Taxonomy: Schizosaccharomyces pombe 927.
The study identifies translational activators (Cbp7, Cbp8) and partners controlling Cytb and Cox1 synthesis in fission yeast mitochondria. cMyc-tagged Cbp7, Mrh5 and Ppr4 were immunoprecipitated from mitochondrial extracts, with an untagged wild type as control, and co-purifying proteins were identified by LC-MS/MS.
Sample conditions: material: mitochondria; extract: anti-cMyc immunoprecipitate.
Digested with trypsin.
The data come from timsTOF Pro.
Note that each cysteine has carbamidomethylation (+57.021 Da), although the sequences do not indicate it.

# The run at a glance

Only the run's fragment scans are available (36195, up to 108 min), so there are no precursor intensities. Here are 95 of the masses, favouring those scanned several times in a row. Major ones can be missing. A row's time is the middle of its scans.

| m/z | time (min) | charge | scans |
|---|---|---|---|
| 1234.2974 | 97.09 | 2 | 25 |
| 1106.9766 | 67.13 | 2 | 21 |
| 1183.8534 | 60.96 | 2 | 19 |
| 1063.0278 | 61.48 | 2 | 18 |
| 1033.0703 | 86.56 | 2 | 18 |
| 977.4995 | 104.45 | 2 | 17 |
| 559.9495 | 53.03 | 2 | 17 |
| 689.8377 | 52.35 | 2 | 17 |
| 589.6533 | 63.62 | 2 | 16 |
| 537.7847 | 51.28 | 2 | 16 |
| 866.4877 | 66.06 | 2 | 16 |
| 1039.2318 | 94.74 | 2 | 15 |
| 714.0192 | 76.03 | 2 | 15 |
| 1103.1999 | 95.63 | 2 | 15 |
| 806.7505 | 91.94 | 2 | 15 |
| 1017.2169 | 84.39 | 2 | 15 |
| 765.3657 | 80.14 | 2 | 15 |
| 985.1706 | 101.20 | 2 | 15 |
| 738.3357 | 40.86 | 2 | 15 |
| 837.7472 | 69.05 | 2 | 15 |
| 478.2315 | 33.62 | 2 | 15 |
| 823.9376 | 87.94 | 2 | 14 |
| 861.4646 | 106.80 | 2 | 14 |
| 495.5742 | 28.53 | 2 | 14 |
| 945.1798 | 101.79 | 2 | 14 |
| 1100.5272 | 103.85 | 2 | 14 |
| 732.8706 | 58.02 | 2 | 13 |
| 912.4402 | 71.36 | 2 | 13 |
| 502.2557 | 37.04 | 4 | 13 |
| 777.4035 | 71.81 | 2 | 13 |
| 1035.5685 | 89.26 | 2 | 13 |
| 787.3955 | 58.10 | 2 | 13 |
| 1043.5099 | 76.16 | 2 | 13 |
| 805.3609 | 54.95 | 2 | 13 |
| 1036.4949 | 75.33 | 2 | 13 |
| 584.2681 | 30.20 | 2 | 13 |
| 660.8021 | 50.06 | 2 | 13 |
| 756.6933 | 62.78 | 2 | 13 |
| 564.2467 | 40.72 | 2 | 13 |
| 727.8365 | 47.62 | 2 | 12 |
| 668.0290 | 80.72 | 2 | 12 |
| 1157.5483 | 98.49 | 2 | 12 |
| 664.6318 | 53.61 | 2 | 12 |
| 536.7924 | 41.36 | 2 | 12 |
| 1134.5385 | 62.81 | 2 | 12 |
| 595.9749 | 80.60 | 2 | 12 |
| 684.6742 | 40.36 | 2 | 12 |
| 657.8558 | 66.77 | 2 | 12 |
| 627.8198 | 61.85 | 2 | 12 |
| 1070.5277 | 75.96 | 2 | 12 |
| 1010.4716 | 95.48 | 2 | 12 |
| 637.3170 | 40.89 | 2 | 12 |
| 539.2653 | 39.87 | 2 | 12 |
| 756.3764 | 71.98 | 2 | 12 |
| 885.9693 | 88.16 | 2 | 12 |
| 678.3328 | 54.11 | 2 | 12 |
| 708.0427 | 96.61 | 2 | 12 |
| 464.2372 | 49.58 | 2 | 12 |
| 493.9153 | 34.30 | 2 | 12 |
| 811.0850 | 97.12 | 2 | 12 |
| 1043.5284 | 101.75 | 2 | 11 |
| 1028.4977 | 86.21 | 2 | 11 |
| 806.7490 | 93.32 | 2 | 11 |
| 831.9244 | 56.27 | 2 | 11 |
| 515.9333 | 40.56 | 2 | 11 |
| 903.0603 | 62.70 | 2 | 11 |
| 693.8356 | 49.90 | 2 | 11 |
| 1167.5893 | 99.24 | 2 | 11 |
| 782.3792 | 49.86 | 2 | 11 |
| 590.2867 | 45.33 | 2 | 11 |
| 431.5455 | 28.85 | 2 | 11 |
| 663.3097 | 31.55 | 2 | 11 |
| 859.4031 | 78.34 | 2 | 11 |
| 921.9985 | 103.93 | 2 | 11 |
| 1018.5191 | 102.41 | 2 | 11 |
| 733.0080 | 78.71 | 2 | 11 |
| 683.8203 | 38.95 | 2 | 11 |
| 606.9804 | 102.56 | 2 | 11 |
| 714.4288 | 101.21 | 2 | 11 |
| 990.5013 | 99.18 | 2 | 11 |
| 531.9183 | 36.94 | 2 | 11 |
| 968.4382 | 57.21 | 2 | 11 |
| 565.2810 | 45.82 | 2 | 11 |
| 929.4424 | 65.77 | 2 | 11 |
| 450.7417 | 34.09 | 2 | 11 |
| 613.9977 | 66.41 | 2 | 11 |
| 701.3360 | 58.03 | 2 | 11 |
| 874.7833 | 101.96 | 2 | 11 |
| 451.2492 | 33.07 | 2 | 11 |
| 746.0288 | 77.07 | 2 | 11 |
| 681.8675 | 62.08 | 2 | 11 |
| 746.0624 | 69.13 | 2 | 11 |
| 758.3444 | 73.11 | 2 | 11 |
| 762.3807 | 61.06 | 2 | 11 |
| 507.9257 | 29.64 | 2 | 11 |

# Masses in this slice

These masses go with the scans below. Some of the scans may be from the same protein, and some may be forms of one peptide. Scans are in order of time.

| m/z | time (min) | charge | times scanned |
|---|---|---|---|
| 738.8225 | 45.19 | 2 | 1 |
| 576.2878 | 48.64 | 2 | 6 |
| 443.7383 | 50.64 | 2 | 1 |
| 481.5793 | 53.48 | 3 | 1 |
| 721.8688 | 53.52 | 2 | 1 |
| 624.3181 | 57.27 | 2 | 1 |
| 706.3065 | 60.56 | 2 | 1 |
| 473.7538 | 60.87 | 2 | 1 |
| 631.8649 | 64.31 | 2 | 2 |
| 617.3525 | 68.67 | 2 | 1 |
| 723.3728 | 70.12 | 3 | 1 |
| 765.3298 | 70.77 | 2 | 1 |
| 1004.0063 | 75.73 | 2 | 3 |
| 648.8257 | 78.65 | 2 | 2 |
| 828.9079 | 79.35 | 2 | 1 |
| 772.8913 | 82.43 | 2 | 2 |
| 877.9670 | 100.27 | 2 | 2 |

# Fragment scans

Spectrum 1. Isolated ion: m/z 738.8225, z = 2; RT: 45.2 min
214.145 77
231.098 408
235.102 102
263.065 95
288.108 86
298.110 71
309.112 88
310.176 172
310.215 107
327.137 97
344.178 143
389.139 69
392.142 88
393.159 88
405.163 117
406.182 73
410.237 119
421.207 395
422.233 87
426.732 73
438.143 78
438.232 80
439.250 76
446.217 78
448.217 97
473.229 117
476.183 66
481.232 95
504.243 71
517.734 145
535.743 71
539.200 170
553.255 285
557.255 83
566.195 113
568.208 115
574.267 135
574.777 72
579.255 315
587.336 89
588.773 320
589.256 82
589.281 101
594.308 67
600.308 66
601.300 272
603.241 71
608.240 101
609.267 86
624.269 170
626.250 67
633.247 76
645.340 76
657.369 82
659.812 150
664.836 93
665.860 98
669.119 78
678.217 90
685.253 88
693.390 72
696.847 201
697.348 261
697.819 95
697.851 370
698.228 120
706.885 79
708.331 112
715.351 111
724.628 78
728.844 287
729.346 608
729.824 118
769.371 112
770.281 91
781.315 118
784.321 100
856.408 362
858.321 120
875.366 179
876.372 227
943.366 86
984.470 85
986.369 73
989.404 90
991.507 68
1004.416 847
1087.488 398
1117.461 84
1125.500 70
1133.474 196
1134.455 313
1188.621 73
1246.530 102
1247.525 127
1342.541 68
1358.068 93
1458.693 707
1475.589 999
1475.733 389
Fragment matches:
231.098: b2
310.176: y2
344.178: b3
421.207: y3-NH3
438.143: internal-CNY
438.232: y3
473.229: b4
601.300: y4
715.351: y5
729.824: parent-H2O(2+)
858.321: b7-H2O
875.366: y6
1004.416: y7
1133.474: y8
1246.530: y9
1247.525: y9 iso1
Assignment: TELEECNYQYK
Confidence: 0.99

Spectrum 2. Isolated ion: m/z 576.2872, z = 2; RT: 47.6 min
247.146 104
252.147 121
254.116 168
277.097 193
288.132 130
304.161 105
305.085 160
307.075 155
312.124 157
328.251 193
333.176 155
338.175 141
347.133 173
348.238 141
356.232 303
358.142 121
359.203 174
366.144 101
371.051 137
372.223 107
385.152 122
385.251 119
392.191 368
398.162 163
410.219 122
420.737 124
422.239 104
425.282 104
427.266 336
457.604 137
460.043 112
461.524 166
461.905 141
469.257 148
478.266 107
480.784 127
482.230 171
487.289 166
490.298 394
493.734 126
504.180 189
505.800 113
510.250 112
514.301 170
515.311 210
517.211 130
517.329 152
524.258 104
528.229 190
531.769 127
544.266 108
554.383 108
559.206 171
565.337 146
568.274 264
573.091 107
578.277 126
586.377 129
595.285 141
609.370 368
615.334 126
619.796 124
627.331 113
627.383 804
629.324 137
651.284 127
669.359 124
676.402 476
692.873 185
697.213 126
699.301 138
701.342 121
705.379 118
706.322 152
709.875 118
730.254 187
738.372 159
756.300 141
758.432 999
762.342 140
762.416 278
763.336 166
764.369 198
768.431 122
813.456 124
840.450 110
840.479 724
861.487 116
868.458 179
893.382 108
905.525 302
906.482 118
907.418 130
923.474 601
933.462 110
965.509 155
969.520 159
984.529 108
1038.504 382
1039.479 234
Fragment matches:
372.223: y3-NH3
490.298: y4
676.402: y6
763.336: b7
923.474: y8
1038.504: y9
Assignment: LDSCVSTLTR
Confidence: 0.90

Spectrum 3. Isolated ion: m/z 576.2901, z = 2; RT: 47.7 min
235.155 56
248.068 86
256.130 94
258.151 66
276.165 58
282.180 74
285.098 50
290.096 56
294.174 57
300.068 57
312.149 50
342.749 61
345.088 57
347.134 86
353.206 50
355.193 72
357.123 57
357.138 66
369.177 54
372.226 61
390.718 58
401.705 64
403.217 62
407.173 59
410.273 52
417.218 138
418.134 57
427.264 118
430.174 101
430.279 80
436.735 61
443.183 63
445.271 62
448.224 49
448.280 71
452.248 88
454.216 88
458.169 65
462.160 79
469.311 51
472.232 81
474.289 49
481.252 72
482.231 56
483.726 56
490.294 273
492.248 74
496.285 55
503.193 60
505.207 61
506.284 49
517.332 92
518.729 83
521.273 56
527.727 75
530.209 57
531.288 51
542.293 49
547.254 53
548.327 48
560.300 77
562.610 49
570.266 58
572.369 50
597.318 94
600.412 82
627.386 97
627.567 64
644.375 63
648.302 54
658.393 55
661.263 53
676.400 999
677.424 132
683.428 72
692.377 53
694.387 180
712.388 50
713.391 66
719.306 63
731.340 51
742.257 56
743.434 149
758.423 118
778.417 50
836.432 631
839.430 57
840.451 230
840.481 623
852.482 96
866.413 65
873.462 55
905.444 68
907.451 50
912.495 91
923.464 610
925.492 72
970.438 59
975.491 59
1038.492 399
Same precursor as scan 2 and at about the same time. Shared peaks include that scan's y4, y6, y8 and y9.
Fragment matches:
276.165: y2
372.226: y3-NH3
403.217: internal-STLT
458.169: b4-H2O
490.294: y4
560.300: y5-NH3
658.393: y6-H2O
676.400: y6
836.432: y7
905.444: y8-H2O
923.464: y8
1038.492: y9
Assignment: LDSCVSTLTR
Confidence: 0.99

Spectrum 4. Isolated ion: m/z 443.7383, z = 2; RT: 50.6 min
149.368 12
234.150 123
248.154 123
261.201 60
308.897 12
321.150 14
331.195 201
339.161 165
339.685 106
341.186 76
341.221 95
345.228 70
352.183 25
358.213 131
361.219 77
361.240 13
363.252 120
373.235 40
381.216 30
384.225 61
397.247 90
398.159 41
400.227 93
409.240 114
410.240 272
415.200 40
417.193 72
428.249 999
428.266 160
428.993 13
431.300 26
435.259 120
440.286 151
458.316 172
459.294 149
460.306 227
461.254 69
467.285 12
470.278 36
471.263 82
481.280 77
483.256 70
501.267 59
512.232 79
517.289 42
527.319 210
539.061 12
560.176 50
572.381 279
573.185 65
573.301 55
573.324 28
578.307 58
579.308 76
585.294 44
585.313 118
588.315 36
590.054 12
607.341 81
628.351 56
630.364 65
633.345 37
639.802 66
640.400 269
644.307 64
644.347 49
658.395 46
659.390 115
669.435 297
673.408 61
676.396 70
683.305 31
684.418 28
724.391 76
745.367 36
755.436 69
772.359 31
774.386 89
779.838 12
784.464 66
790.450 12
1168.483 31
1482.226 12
Fragment matches:
331.195: y3
410.240: y4-H2O
428.249: y4
527.319: y5
640.400: y6
755.436: y7
Assignment: MDLVPPSK
Confidence: 0.99

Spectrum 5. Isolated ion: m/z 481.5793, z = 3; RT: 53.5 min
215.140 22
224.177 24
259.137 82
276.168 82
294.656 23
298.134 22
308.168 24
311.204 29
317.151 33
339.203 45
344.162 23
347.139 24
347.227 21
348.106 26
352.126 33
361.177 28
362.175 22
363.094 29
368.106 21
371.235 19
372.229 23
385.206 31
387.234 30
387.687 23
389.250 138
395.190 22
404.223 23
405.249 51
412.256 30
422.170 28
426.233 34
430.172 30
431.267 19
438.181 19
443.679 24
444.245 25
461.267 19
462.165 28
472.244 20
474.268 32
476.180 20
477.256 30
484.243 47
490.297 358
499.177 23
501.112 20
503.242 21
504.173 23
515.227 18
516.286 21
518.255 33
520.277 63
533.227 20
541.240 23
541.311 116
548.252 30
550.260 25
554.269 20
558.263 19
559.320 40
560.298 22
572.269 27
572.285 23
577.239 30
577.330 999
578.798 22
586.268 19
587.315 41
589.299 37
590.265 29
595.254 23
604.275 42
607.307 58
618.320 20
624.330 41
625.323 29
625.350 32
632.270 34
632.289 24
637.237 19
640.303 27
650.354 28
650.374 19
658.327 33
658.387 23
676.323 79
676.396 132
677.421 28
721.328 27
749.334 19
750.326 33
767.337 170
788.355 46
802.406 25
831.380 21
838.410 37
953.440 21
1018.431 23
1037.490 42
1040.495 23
Relative to scan 3, the neutral mass is about 291.15 Da heavier. The peaks in common include that scan's y2, y4 and y6.
Fragment matches:
215.140: internal-TL
259.137: y2-NH3
276.168: y2
347.139: internal-SCV
363.094: internal-DSC
371.235: y3-H2O
372.229: y3-NH3
387.234: b3-H2O
389.250: y3
405.249: b3
444.245: internal-KLDS
462.165: internal-DSCV
476.180: internal-LDSC
490.297: y4
520.277: b4
559.320: y5-H2O
560.298: y5-NH3
577.330: y5
589.299: b5-H2O
607.307: b5
658.387: y6-H2O
676.396: y6
749.334: b6-H2O
767.337: b6
953.440: b8
Assignment: YKLDSCVSTLTR
Confidence: 0.99

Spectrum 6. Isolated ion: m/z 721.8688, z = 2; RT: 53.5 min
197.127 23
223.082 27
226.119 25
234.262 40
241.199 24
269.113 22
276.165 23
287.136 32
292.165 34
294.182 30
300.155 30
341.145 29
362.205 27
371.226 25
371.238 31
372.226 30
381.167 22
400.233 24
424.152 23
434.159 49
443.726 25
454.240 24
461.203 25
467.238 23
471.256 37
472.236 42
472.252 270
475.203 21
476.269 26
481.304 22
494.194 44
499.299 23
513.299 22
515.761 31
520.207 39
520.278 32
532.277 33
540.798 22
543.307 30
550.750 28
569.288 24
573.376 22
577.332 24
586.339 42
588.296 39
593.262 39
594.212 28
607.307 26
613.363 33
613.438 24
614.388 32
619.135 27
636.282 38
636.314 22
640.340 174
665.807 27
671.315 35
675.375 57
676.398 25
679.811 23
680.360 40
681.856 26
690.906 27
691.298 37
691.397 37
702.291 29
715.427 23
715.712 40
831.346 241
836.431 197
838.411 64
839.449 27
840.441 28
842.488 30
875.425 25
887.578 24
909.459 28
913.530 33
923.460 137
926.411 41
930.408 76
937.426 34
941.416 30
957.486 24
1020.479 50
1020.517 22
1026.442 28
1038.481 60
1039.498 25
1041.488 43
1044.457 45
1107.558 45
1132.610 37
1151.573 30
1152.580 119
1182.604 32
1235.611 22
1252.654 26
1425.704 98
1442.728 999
The same neutral mass as scan 5, in a different charge state and at about the same time. Recurring here: that scan's b4, b5, y2, y5 and y6.
Fragment matches:
276.165: y2
292.165: b2
371.238: y3-H2O
372.226: y3-NH3
520.278: b4
577.332: y5
607.307: b5
640.340: y11(2+)
676.398: y6
836.431: y7
923.460: y8
1020.479: y9-H2O
1038.481: y9
1151.573: y10
1442.728: parent
Assignment: YKLDSCVSTLTR
Confidence: 0.99
Looks chimeric with: LDAVNVEDDPEAR (2+), giving b3 300.155, y4 472.252, y7 831.346, y9 1044.457

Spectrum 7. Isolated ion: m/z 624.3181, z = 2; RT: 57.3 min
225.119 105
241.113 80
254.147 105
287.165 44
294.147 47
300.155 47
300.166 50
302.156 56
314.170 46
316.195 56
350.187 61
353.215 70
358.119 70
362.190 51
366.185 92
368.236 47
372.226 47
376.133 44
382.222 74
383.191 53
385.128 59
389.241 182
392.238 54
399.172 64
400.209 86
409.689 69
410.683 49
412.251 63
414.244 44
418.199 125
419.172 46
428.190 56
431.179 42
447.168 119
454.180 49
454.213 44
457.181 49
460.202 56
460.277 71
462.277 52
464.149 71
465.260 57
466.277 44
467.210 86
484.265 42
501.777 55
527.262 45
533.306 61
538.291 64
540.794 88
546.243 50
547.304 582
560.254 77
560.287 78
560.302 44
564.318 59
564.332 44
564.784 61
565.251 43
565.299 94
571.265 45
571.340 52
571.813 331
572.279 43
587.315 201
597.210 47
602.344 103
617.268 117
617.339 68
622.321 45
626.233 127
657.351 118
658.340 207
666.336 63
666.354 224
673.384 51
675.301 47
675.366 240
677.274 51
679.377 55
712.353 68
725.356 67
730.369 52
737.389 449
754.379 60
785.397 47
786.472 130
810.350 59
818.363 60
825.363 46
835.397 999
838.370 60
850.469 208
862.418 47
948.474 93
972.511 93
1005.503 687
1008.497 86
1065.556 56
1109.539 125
Fragment matches:
300.155: b3
314.170: internal-ALE
389.241: y3
409.689: y7-NH3(2+)
418.199: y7(2+)
447.168: internal-CQSA
460.277: y4
547.304: y5
657.351: y6-H2O
658.340: y6-NH3
675.366: y6
818.363: y7-NH3
835.397: y7
948.474: y8
1005.503: y9
Assignment: ELGLCQSALEK
Confidence: 0.99

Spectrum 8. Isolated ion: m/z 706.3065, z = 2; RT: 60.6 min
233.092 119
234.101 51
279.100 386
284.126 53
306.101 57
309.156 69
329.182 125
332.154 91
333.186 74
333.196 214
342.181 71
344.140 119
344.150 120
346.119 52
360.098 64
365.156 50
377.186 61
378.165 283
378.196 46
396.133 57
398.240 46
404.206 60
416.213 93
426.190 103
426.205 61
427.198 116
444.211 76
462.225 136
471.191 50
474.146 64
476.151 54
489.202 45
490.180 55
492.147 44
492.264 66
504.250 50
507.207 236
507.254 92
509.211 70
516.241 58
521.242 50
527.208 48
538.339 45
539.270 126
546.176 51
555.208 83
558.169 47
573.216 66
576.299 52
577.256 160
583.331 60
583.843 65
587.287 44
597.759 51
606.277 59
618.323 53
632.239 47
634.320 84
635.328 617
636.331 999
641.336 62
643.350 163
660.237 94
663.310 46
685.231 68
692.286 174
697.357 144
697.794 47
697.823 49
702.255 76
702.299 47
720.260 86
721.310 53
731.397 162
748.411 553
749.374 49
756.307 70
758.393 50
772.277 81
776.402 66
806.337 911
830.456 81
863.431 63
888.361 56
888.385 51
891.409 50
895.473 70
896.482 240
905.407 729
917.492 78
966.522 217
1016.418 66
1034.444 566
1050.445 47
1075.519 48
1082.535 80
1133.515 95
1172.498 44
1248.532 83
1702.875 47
Fragment matches:
279.100: b2
333.196: y2
378.165: b3
474.146: internal-NDDE
489.202: b4-H2O
507.207: b4
509.211: y8-NH3(2+)
577.256: y4
606.277: b5
692.286: y5
697.794: parent-NH3(2+)
702.299: b6-H2O
806.337: y6
888.361: y7-NH3
905.407: y7
1016.418: y8-H2O
1034.444: y8
1133.515: y9
1248.532: y10
Assignment: YDVEVNDDEWK
Confidence: 0.99
Looks chimeric with: ASVADAFLPPEHR (2+), giving b4 329.182, b5 444.211, y5 635.328, y6 748.411, y7 895.473, y8 966.522

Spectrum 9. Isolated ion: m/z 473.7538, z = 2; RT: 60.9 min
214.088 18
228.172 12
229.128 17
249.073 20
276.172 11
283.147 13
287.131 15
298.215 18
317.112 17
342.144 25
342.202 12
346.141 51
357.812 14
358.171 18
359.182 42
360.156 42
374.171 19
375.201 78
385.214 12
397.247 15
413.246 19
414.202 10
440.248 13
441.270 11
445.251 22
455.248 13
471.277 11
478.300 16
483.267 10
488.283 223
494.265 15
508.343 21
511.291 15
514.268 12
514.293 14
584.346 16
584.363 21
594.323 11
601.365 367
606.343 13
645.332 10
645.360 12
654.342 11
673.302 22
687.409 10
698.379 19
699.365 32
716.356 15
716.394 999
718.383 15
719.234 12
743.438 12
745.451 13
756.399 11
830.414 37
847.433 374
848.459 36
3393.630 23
Fragment matches:
342.202: internal-DLL
346.141: b3
358.171: y3-NH3
360.156: internal-MDL
375.201: y3
488.283: y4
601.365: y5
698.379: y6-H2O
699.365: y6-NH3
716.394: y6
830.414: y7-NH3
847.433: y7
Assignment: VMDLLAER
Confidence: 0.99

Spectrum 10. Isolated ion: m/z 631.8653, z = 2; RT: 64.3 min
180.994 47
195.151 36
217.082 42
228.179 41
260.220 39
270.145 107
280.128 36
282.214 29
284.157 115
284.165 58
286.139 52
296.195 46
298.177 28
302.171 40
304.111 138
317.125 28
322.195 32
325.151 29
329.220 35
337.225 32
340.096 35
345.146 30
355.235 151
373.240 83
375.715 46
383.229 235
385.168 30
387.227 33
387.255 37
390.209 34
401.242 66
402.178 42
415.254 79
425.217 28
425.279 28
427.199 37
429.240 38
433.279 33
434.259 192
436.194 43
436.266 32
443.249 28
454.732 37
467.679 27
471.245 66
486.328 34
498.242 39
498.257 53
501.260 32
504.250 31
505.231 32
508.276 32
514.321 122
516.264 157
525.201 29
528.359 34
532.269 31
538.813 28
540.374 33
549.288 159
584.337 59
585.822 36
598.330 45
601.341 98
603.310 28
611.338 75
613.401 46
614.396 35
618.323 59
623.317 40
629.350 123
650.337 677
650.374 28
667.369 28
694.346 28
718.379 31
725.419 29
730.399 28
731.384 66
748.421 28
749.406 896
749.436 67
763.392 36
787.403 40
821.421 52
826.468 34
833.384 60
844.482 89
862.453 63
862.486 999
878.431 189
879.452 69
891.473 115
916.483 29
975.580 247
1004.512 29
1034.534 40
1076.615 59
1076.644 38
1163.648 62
Fragment matches:
217.082: internal-TD
270.145: b3-H2O
284.157: internal-STL-H2O
302.171: internal-STL
304.111: internal-TDS
329.220: y3-H2O
383.229: b4-H2O
401.242: b4
415.254: internal-STLL
434.259: y4
486.328: a5
514.321: b5
532.269: y5-NH3
538.813: y10(2+)
549.288: y5
613.401: b6
650.337: y6
731.384: y7-H2O
749.406: y7
844.482: y8-H2O
862.486: y8
916.483: b9
975.580: y9
1076.615: y10
1163.648: y11
Assignment: VSTLLVTDSISK
Confidence: 0.99

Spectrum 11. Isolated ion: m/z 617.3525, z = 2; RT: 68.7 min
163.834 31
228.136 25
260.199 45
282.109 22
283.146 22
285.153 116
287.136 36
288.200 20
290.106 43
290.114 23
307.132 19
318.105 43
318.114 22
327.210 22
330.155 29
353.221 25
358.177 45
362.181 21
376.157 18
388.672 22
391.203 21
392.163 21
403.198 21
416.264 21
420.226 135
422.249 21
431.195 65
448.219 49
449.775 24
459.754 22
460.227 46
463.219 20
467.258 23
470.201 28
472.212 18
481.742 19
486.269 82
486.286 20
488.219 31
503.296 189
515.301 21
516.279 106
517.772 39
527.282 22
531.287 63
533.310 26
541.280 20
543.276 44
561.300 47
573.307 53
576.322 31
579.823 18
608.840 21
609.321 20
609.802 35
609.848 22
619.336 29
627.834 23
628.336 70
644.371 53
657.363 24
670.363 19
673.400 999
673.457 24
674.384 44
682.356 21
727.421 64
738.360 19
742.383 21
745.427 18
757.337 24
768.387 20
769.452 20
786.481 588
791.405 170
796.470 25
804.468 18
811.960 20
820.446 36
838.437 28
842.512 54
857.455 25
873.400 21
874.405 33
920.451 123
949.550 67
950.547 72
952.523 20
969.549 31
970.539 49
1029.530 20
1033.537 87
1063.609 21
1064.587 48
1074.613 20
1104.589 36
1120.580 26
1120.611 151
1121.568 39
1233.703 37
Fragment matches:
285.153: b3
288.200: y2
420.226: a4
431.195: b4-NH3
448.219: b4
486.269: y4-NH3
503.296: y4
533.310: a5
561.300: b5
608.840: parent-NH3(2+)
673.400: y6
769.452: y7-NH3
786.481: y7
949.550: y8
950.547: y8 iso1
1063.609: y9
1120.611: y10
1233.703: parent
Assignment: IGNYLGIQSLR
Confidence: 0.99

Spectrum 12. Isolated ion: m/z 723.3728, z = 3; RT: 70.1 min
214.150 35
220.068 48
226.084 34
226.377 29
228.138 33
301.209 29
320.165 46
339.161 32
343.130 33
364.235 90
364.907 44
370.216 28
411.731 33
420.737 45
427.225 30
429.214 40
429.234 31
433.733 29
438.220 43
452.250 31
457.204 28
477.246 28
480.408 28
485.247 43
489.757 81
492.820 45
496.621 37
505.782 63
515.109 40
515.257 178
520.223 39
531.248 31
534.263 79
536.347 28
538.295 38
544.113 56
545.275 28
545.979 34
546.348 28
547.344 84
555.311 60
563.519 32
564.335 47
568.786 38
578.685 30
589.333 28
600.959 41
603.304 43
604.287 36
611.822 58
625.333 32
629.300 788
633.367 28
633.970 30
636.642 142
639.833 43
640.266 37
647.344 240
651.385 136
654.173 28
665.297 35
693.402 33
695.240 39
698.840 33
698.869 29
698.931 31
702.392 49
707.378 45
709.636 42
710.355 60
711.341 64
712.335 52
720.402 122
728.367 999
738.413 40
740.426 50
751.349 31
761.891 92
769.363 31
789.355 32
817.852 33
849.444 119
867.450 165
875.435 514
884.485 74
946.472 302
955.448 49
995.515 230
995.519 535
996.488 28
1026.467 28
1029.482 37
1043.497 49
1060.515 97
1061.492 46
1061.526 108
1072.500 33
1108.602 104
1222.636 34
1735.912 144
Fragment matches:
364.235: b3
429.214: y7-H2O(2+)
438.220: y7(2+)
457.204: internal-VNEN
515.257: y4
603.304: b11-NH3(2+)
611.822: b11(2+)
629.300: y5
633.367: b6-H2O
647.344: b12(2+)
651.385: b6
710.355: y6-H2O
711.341: y6-NH3
720.402: b7-H2O
728.367: y6
738.413: b7
761.891: b14-NH3(2+)
849.444: b8-H2O
867.450: b8
875.435: y7
946.472: y8
995.515: b9
1043.497: y9-NH3
1060.515: y9
1061.526: y9 iso1
1108.602: b10
1222.636: b11
Assignment: LIHSLSSEQLNAFVNENPR
Confidence: 0.99

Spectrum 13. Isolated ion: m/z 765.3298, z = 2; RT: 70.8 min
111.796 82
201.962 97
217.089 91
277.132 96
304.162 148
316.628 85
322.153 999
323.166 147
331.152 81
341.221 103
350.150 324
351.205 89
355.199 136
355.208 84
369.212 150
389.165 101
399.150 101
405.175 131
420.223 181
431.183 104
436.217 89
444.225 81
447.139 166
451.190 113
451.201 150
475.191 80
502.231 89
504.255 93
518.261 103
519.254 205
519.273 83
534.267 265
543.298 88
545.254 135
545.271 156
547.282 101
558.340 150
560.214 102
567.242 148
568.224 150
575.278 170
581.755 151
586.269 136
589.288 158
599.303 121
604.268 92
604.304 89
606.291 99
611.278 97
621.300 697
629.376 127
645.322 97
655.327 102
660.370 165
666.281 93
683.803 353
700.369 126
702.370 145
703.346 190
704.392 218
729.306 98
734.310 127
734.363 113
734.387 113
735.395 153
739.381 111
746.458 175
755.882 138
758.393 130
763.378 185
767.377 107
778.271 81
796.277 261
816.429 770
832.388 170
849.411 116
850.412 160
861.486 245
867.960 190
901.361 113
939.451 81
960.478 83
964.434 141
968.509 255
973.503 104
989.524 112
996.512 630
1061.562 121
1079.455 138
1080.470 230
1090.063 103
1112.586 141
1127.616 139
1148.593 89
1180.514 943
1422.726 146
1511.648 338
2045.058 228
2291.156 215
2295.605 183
Fragment matches:
322.153: a2
350.150: b2
420.223: y3
447.139: internal-TDDD
451.201: b3
475.191: internal-SNWS
534.267: y4
581.755: y10-H2O(2+)
604.268: y5-NH3
621.300: y5
683.803: y11(2+)
734.387: y6
778.271: b6-H2O
796.277: b6
832.388: y7-NH3
849.411: y7
964.434: y8
1079.455: y9
1180.514: y10
Assignment: YWTDDDISNWSK
Confidence: 0.99

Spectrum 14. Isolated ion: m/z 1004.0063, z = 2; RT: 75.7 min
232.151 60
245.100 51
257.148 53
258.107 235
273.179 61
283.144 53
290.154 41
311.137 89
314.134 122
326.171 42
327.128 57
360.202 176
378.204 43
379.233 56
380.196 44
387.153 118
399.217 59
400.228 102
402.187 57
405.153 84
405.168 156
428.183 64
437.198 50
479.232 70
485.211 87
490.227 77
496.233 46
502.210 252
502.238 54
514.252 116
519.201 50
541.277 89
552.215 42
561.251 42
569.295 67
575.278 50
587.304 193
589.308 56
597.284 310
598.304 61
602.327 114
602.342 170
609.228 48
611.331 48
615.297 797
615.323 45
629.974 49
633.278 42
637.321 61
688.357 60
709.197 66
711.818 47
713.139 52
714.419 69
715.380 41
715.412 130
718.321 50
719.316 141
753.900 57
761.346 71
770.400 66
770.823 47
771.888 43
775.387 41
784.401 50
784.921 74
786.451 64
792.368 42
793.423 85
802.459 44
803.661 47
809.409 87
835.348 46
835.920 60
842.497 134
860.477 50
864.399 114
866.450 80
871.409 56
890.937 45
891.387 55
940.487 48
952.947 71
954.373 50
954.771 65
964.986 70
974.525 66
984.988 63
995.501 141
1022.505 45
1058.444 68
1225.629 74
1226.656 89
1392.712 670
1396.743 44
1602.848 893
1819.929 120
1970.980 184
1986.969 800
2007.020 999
Fragment matches:
258.107: b3-H2O
314.134: internal-SEP
360.202: y3
379.233: internal-PLPA
387.153: b4-H2O
405.168: b4
502.210: b5
569.295: y10(2+)
587.304: a6
597.284: b6-H2O
602.327: y5
615.297: b6
688.357: y13-NH3(2+)
715.412: y6
786.451: y7
793.423: y15-NH3(2+)
866.450: y16(2+)
974.525: y9
995.501: parent-NH3(2+)
1392.712: y13
1602.848: y15
Assignment: TSSEPLPASYSTALLEQGR
Confidence: 0.99

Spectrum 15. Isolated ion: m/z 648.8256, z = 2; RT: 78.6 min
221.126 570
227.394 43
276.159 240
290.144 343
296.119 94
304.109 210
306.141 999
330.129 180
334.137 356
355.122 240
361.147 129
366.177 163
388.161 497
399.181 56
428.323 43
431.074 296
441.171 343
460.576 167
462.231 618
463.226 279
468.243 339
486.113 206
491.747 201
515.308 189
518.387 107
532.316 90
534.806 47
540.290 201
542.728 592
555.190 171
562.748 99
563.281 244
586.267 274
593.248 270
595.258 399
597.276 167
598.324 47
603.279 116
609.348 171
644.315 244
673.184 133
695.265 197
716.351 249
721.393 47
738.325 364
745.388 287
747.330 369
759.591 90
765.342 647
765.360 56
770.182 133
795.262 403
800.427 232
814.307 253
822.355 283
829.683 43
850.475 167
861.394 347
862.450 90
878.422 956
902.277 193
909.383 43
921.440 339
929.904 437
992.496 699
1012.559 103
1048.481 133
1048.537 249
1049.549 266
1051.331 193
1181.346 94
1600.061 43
Fragment matches:
221.126: a2
276.159: y2
306.141: b3
462.231: y3
532.316: b5
563.281: y4
716.351: b7-H2O
747.330: y6-H2O
765.342: y6
861.394: y7-NH3
878.422: y7
1048.537: y9
1049.549: y9 iso1
Assignment: TFGILDSTWEK
Confidence: 0.99

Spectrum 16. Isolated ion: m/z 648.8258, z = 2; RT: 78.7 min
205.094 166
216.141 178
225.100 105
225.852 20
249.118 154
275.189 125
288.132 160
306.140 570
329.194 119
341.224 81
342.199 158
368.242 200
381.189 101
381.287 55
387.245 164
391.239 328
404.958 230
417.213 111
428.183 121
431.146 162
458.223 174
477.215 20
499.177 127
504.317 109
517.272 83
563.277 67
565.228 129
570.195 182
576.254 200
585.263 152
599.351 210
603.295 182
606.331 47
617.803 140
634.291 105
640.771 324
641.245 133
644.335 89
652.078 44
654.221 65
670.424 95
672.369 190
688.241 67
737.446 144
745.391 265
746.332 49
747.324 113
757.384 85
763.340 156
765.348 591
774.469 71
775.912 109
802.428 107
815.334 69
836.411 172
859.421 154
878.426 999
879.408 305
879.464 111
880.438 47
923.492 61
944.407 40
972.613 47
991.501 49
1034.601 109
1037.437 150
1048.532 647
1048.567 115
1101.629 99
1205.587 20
The same precursor as scan 15 and at about the same time. Recurring here: scan 15's b3, y4, y6, y7 and y9.
Fragment matches:
288.132: b3-H2O
306.140: b3
342.199: internal-ILD
563.277: y4
747.324: y6-H2O
765.348: y6
878.426: y7
991.501: y8
1048.532: y9
Assignment: TFGILDSTWEK
Confidence: 0.99

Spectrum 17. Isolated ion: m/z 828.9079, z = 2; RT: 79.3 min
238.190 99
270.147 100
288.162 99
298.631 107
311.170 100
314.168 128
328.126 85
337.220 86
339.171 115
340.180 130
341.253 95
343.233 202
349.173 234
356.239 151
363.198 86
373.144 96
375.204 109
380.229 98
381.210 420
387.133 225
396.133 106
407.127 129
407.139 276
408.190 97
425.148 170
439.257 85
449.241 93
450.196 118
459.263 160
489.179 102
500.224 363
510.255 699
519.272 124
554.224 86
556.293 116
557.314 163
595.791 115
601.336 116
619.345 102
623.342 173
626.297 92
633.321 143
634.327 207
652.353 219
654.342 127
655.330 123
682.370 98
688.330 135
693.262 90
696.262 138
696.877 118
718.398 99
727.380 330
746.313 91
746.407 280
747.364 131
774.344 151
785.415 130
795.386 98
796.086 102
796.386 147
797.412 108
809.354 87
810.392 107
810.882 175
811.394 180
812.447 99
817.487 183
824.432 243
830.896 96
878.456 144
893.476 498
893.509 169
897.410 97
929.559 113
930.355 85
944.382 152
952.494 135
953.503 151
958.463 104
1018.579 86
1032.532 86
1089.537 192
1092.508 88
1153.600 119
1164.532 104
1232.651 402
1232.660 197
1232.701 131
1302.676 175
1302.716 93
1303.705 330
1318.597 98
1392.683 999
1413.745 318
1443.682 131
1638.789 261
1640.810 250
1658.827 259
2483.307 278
Fragment matches:
349.173: y3
375.204: internal-FLN
387.133: internal-CPE
407.139: b3-H2O
425.148: b3
519.272: y5
633.321: y6
688.330: y12-NH3(2+)
746.313: b6-H2O
746.407: y7
747.364: y13(2+)
893.476: y8
1232.651: y11
1392.683: y12
Assignment: YTCPEIFLNAVSDK
Confidence: 0.90

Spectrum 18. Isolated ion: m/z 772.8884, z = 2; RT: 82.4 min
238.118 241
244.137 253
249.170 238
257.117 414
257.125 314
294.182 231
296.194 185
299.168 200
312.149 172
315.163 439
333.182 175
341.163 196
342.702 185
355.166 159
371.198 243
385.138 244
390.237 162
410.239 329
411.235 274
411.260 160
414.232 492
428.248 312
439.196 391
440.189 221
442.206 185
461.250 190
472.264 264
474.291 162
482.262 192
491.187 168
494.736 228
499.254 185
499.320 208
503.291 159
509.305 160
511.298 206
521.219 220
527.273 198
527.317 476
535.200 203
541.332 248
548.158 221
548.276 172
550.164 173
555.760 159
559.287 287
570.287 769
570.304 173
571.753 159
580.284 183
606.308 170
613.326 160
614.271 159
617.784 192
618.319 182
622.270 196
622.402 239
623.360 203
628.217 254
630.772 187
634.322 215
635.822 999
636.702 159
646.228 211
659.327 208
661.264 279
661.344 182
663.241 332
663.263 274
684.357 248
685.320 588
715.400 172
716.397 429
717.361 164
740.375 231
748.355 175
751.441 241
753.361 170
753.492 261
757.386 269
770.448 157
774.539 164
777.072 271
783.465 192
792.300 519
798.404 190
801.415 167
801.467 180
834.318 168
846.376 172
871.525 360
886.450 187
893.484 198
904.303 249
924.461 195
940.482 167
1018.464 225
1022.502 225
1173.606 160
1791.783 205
Fragment matches:
315.163: b3
410.239: b4-H2O
428.248: b4
499.320: a5
509.305: b5-H2O
527.317: b5
535.200: y5
622.402: b6-H2O
646.228: y6-NH3
663.263: y6
753.492: b7
792.300: y7
1018.464: y9
Assignment: INSLVILEQQADSD
Confidence: 0.90

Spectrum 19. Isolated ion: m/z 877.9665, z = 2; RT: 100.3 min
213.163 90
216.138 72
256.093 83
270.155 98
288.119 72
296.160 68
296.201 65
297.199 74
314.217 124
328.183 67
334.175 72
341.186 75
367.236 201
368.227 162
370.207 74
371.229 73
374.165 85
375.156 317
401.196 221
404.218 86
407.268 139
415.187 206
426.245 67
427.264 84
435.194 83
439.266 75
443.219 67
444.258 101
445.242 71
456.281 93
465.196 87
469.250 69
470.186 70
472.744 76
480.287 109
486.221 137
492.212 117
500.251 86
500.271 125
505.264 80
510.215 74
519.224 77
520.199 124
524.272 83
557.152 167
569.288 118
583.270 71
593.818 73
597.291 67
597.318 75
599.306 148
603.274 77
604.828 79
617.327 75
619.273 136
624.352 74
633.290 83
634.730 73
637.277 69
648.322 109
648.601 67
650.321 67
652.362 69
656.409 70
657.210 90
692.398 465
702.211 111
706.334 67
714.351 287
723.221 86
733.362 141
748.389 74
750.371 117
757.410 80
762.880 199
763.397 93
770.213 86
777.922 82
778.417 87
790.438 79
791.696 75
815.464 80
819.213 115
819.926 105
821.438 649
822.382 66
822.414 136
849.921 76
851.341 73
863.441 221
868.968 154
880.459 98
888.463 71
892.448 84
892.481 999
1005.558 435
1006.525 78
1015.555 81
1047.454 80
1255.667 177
Fragment matches:
213.163: b2
288.119: internal-TAD
296.201: b3-H2O
367.236: b4-H2O
407.268: y3
500.271: b5
505.264: y4-NH3
569.288: b6-H2O
692.398: y6
750.371: b7
762.880: y14-H2O(2+)
819.926: y15-NH3(2+)
821.438: y7
863.441: b8
868.968: parent-H2O(2+)
892.481: y8
1005.558: y9
1255.667: y11
Assignment: VLTADSYIAEGLDIFK
Confidence: 0.90

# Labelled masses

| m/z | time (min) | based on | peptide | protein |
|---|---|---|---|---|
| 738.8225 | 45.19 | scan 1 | TELEECNYQYK | msp1 |
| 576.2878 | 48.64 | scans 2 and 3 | LDSCVSTLTR | msp1 |
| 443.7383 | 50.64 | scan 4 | MDLVPPSK | msp1 |
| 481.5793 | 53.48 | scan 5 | YKLDSCVSTLTR | msp1 |
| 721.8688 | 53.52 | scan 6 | YKLDSCVSTLTR | msp1 |
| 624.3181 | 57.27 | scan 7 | ELGLCQSALEK | msp1 |
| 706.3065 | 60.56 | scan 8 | YDVEVNDDEWK | msp1 |
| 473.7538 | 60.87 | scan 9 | VMDLLAER | msp1 |
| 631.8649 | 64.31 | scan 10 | VSTLLVTDSISK | msp1 |
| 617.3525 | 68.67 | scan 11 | IGNYLGIQSLR | msp1 |
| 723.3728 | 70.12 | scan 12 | LIHSLSSEQLNAFVNENPR | msp1 |
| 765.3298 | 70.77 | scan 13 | YWTDDDISNWSK | msp1 |
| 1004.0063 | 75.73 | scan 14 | TSSEPLPASYSTALLEQGR | msp1 |
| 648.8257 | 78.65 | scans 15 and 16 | TFGILDSTWEK | msp1 |
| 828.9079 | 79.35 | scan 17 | YTCPEIFLNAVSDK | msp1 |
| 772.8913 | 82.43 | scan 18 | INSLVILEQQADSD | msp1 |
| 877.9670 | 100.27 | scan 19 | VLTADSYIAEGLDIFK | msp1 |

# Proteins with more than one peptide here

- Scans 1, 2, 3, 4, 5, 6, 7, 8, 9, 10, 11, 12, 13, 14, 15, 16, 17, 18 and 19: 16 peptides of Dynamin-like GTPase msp1, mitochondrial (msp1, P87320). These scans cover residues 119-129, 440-447, 505-515, 539-549, 556-571, 598-617, 628-639, 645-656, 705-715, 728-738, 760-778, 809-822, 851-869 and 890-903 of its 903 residues.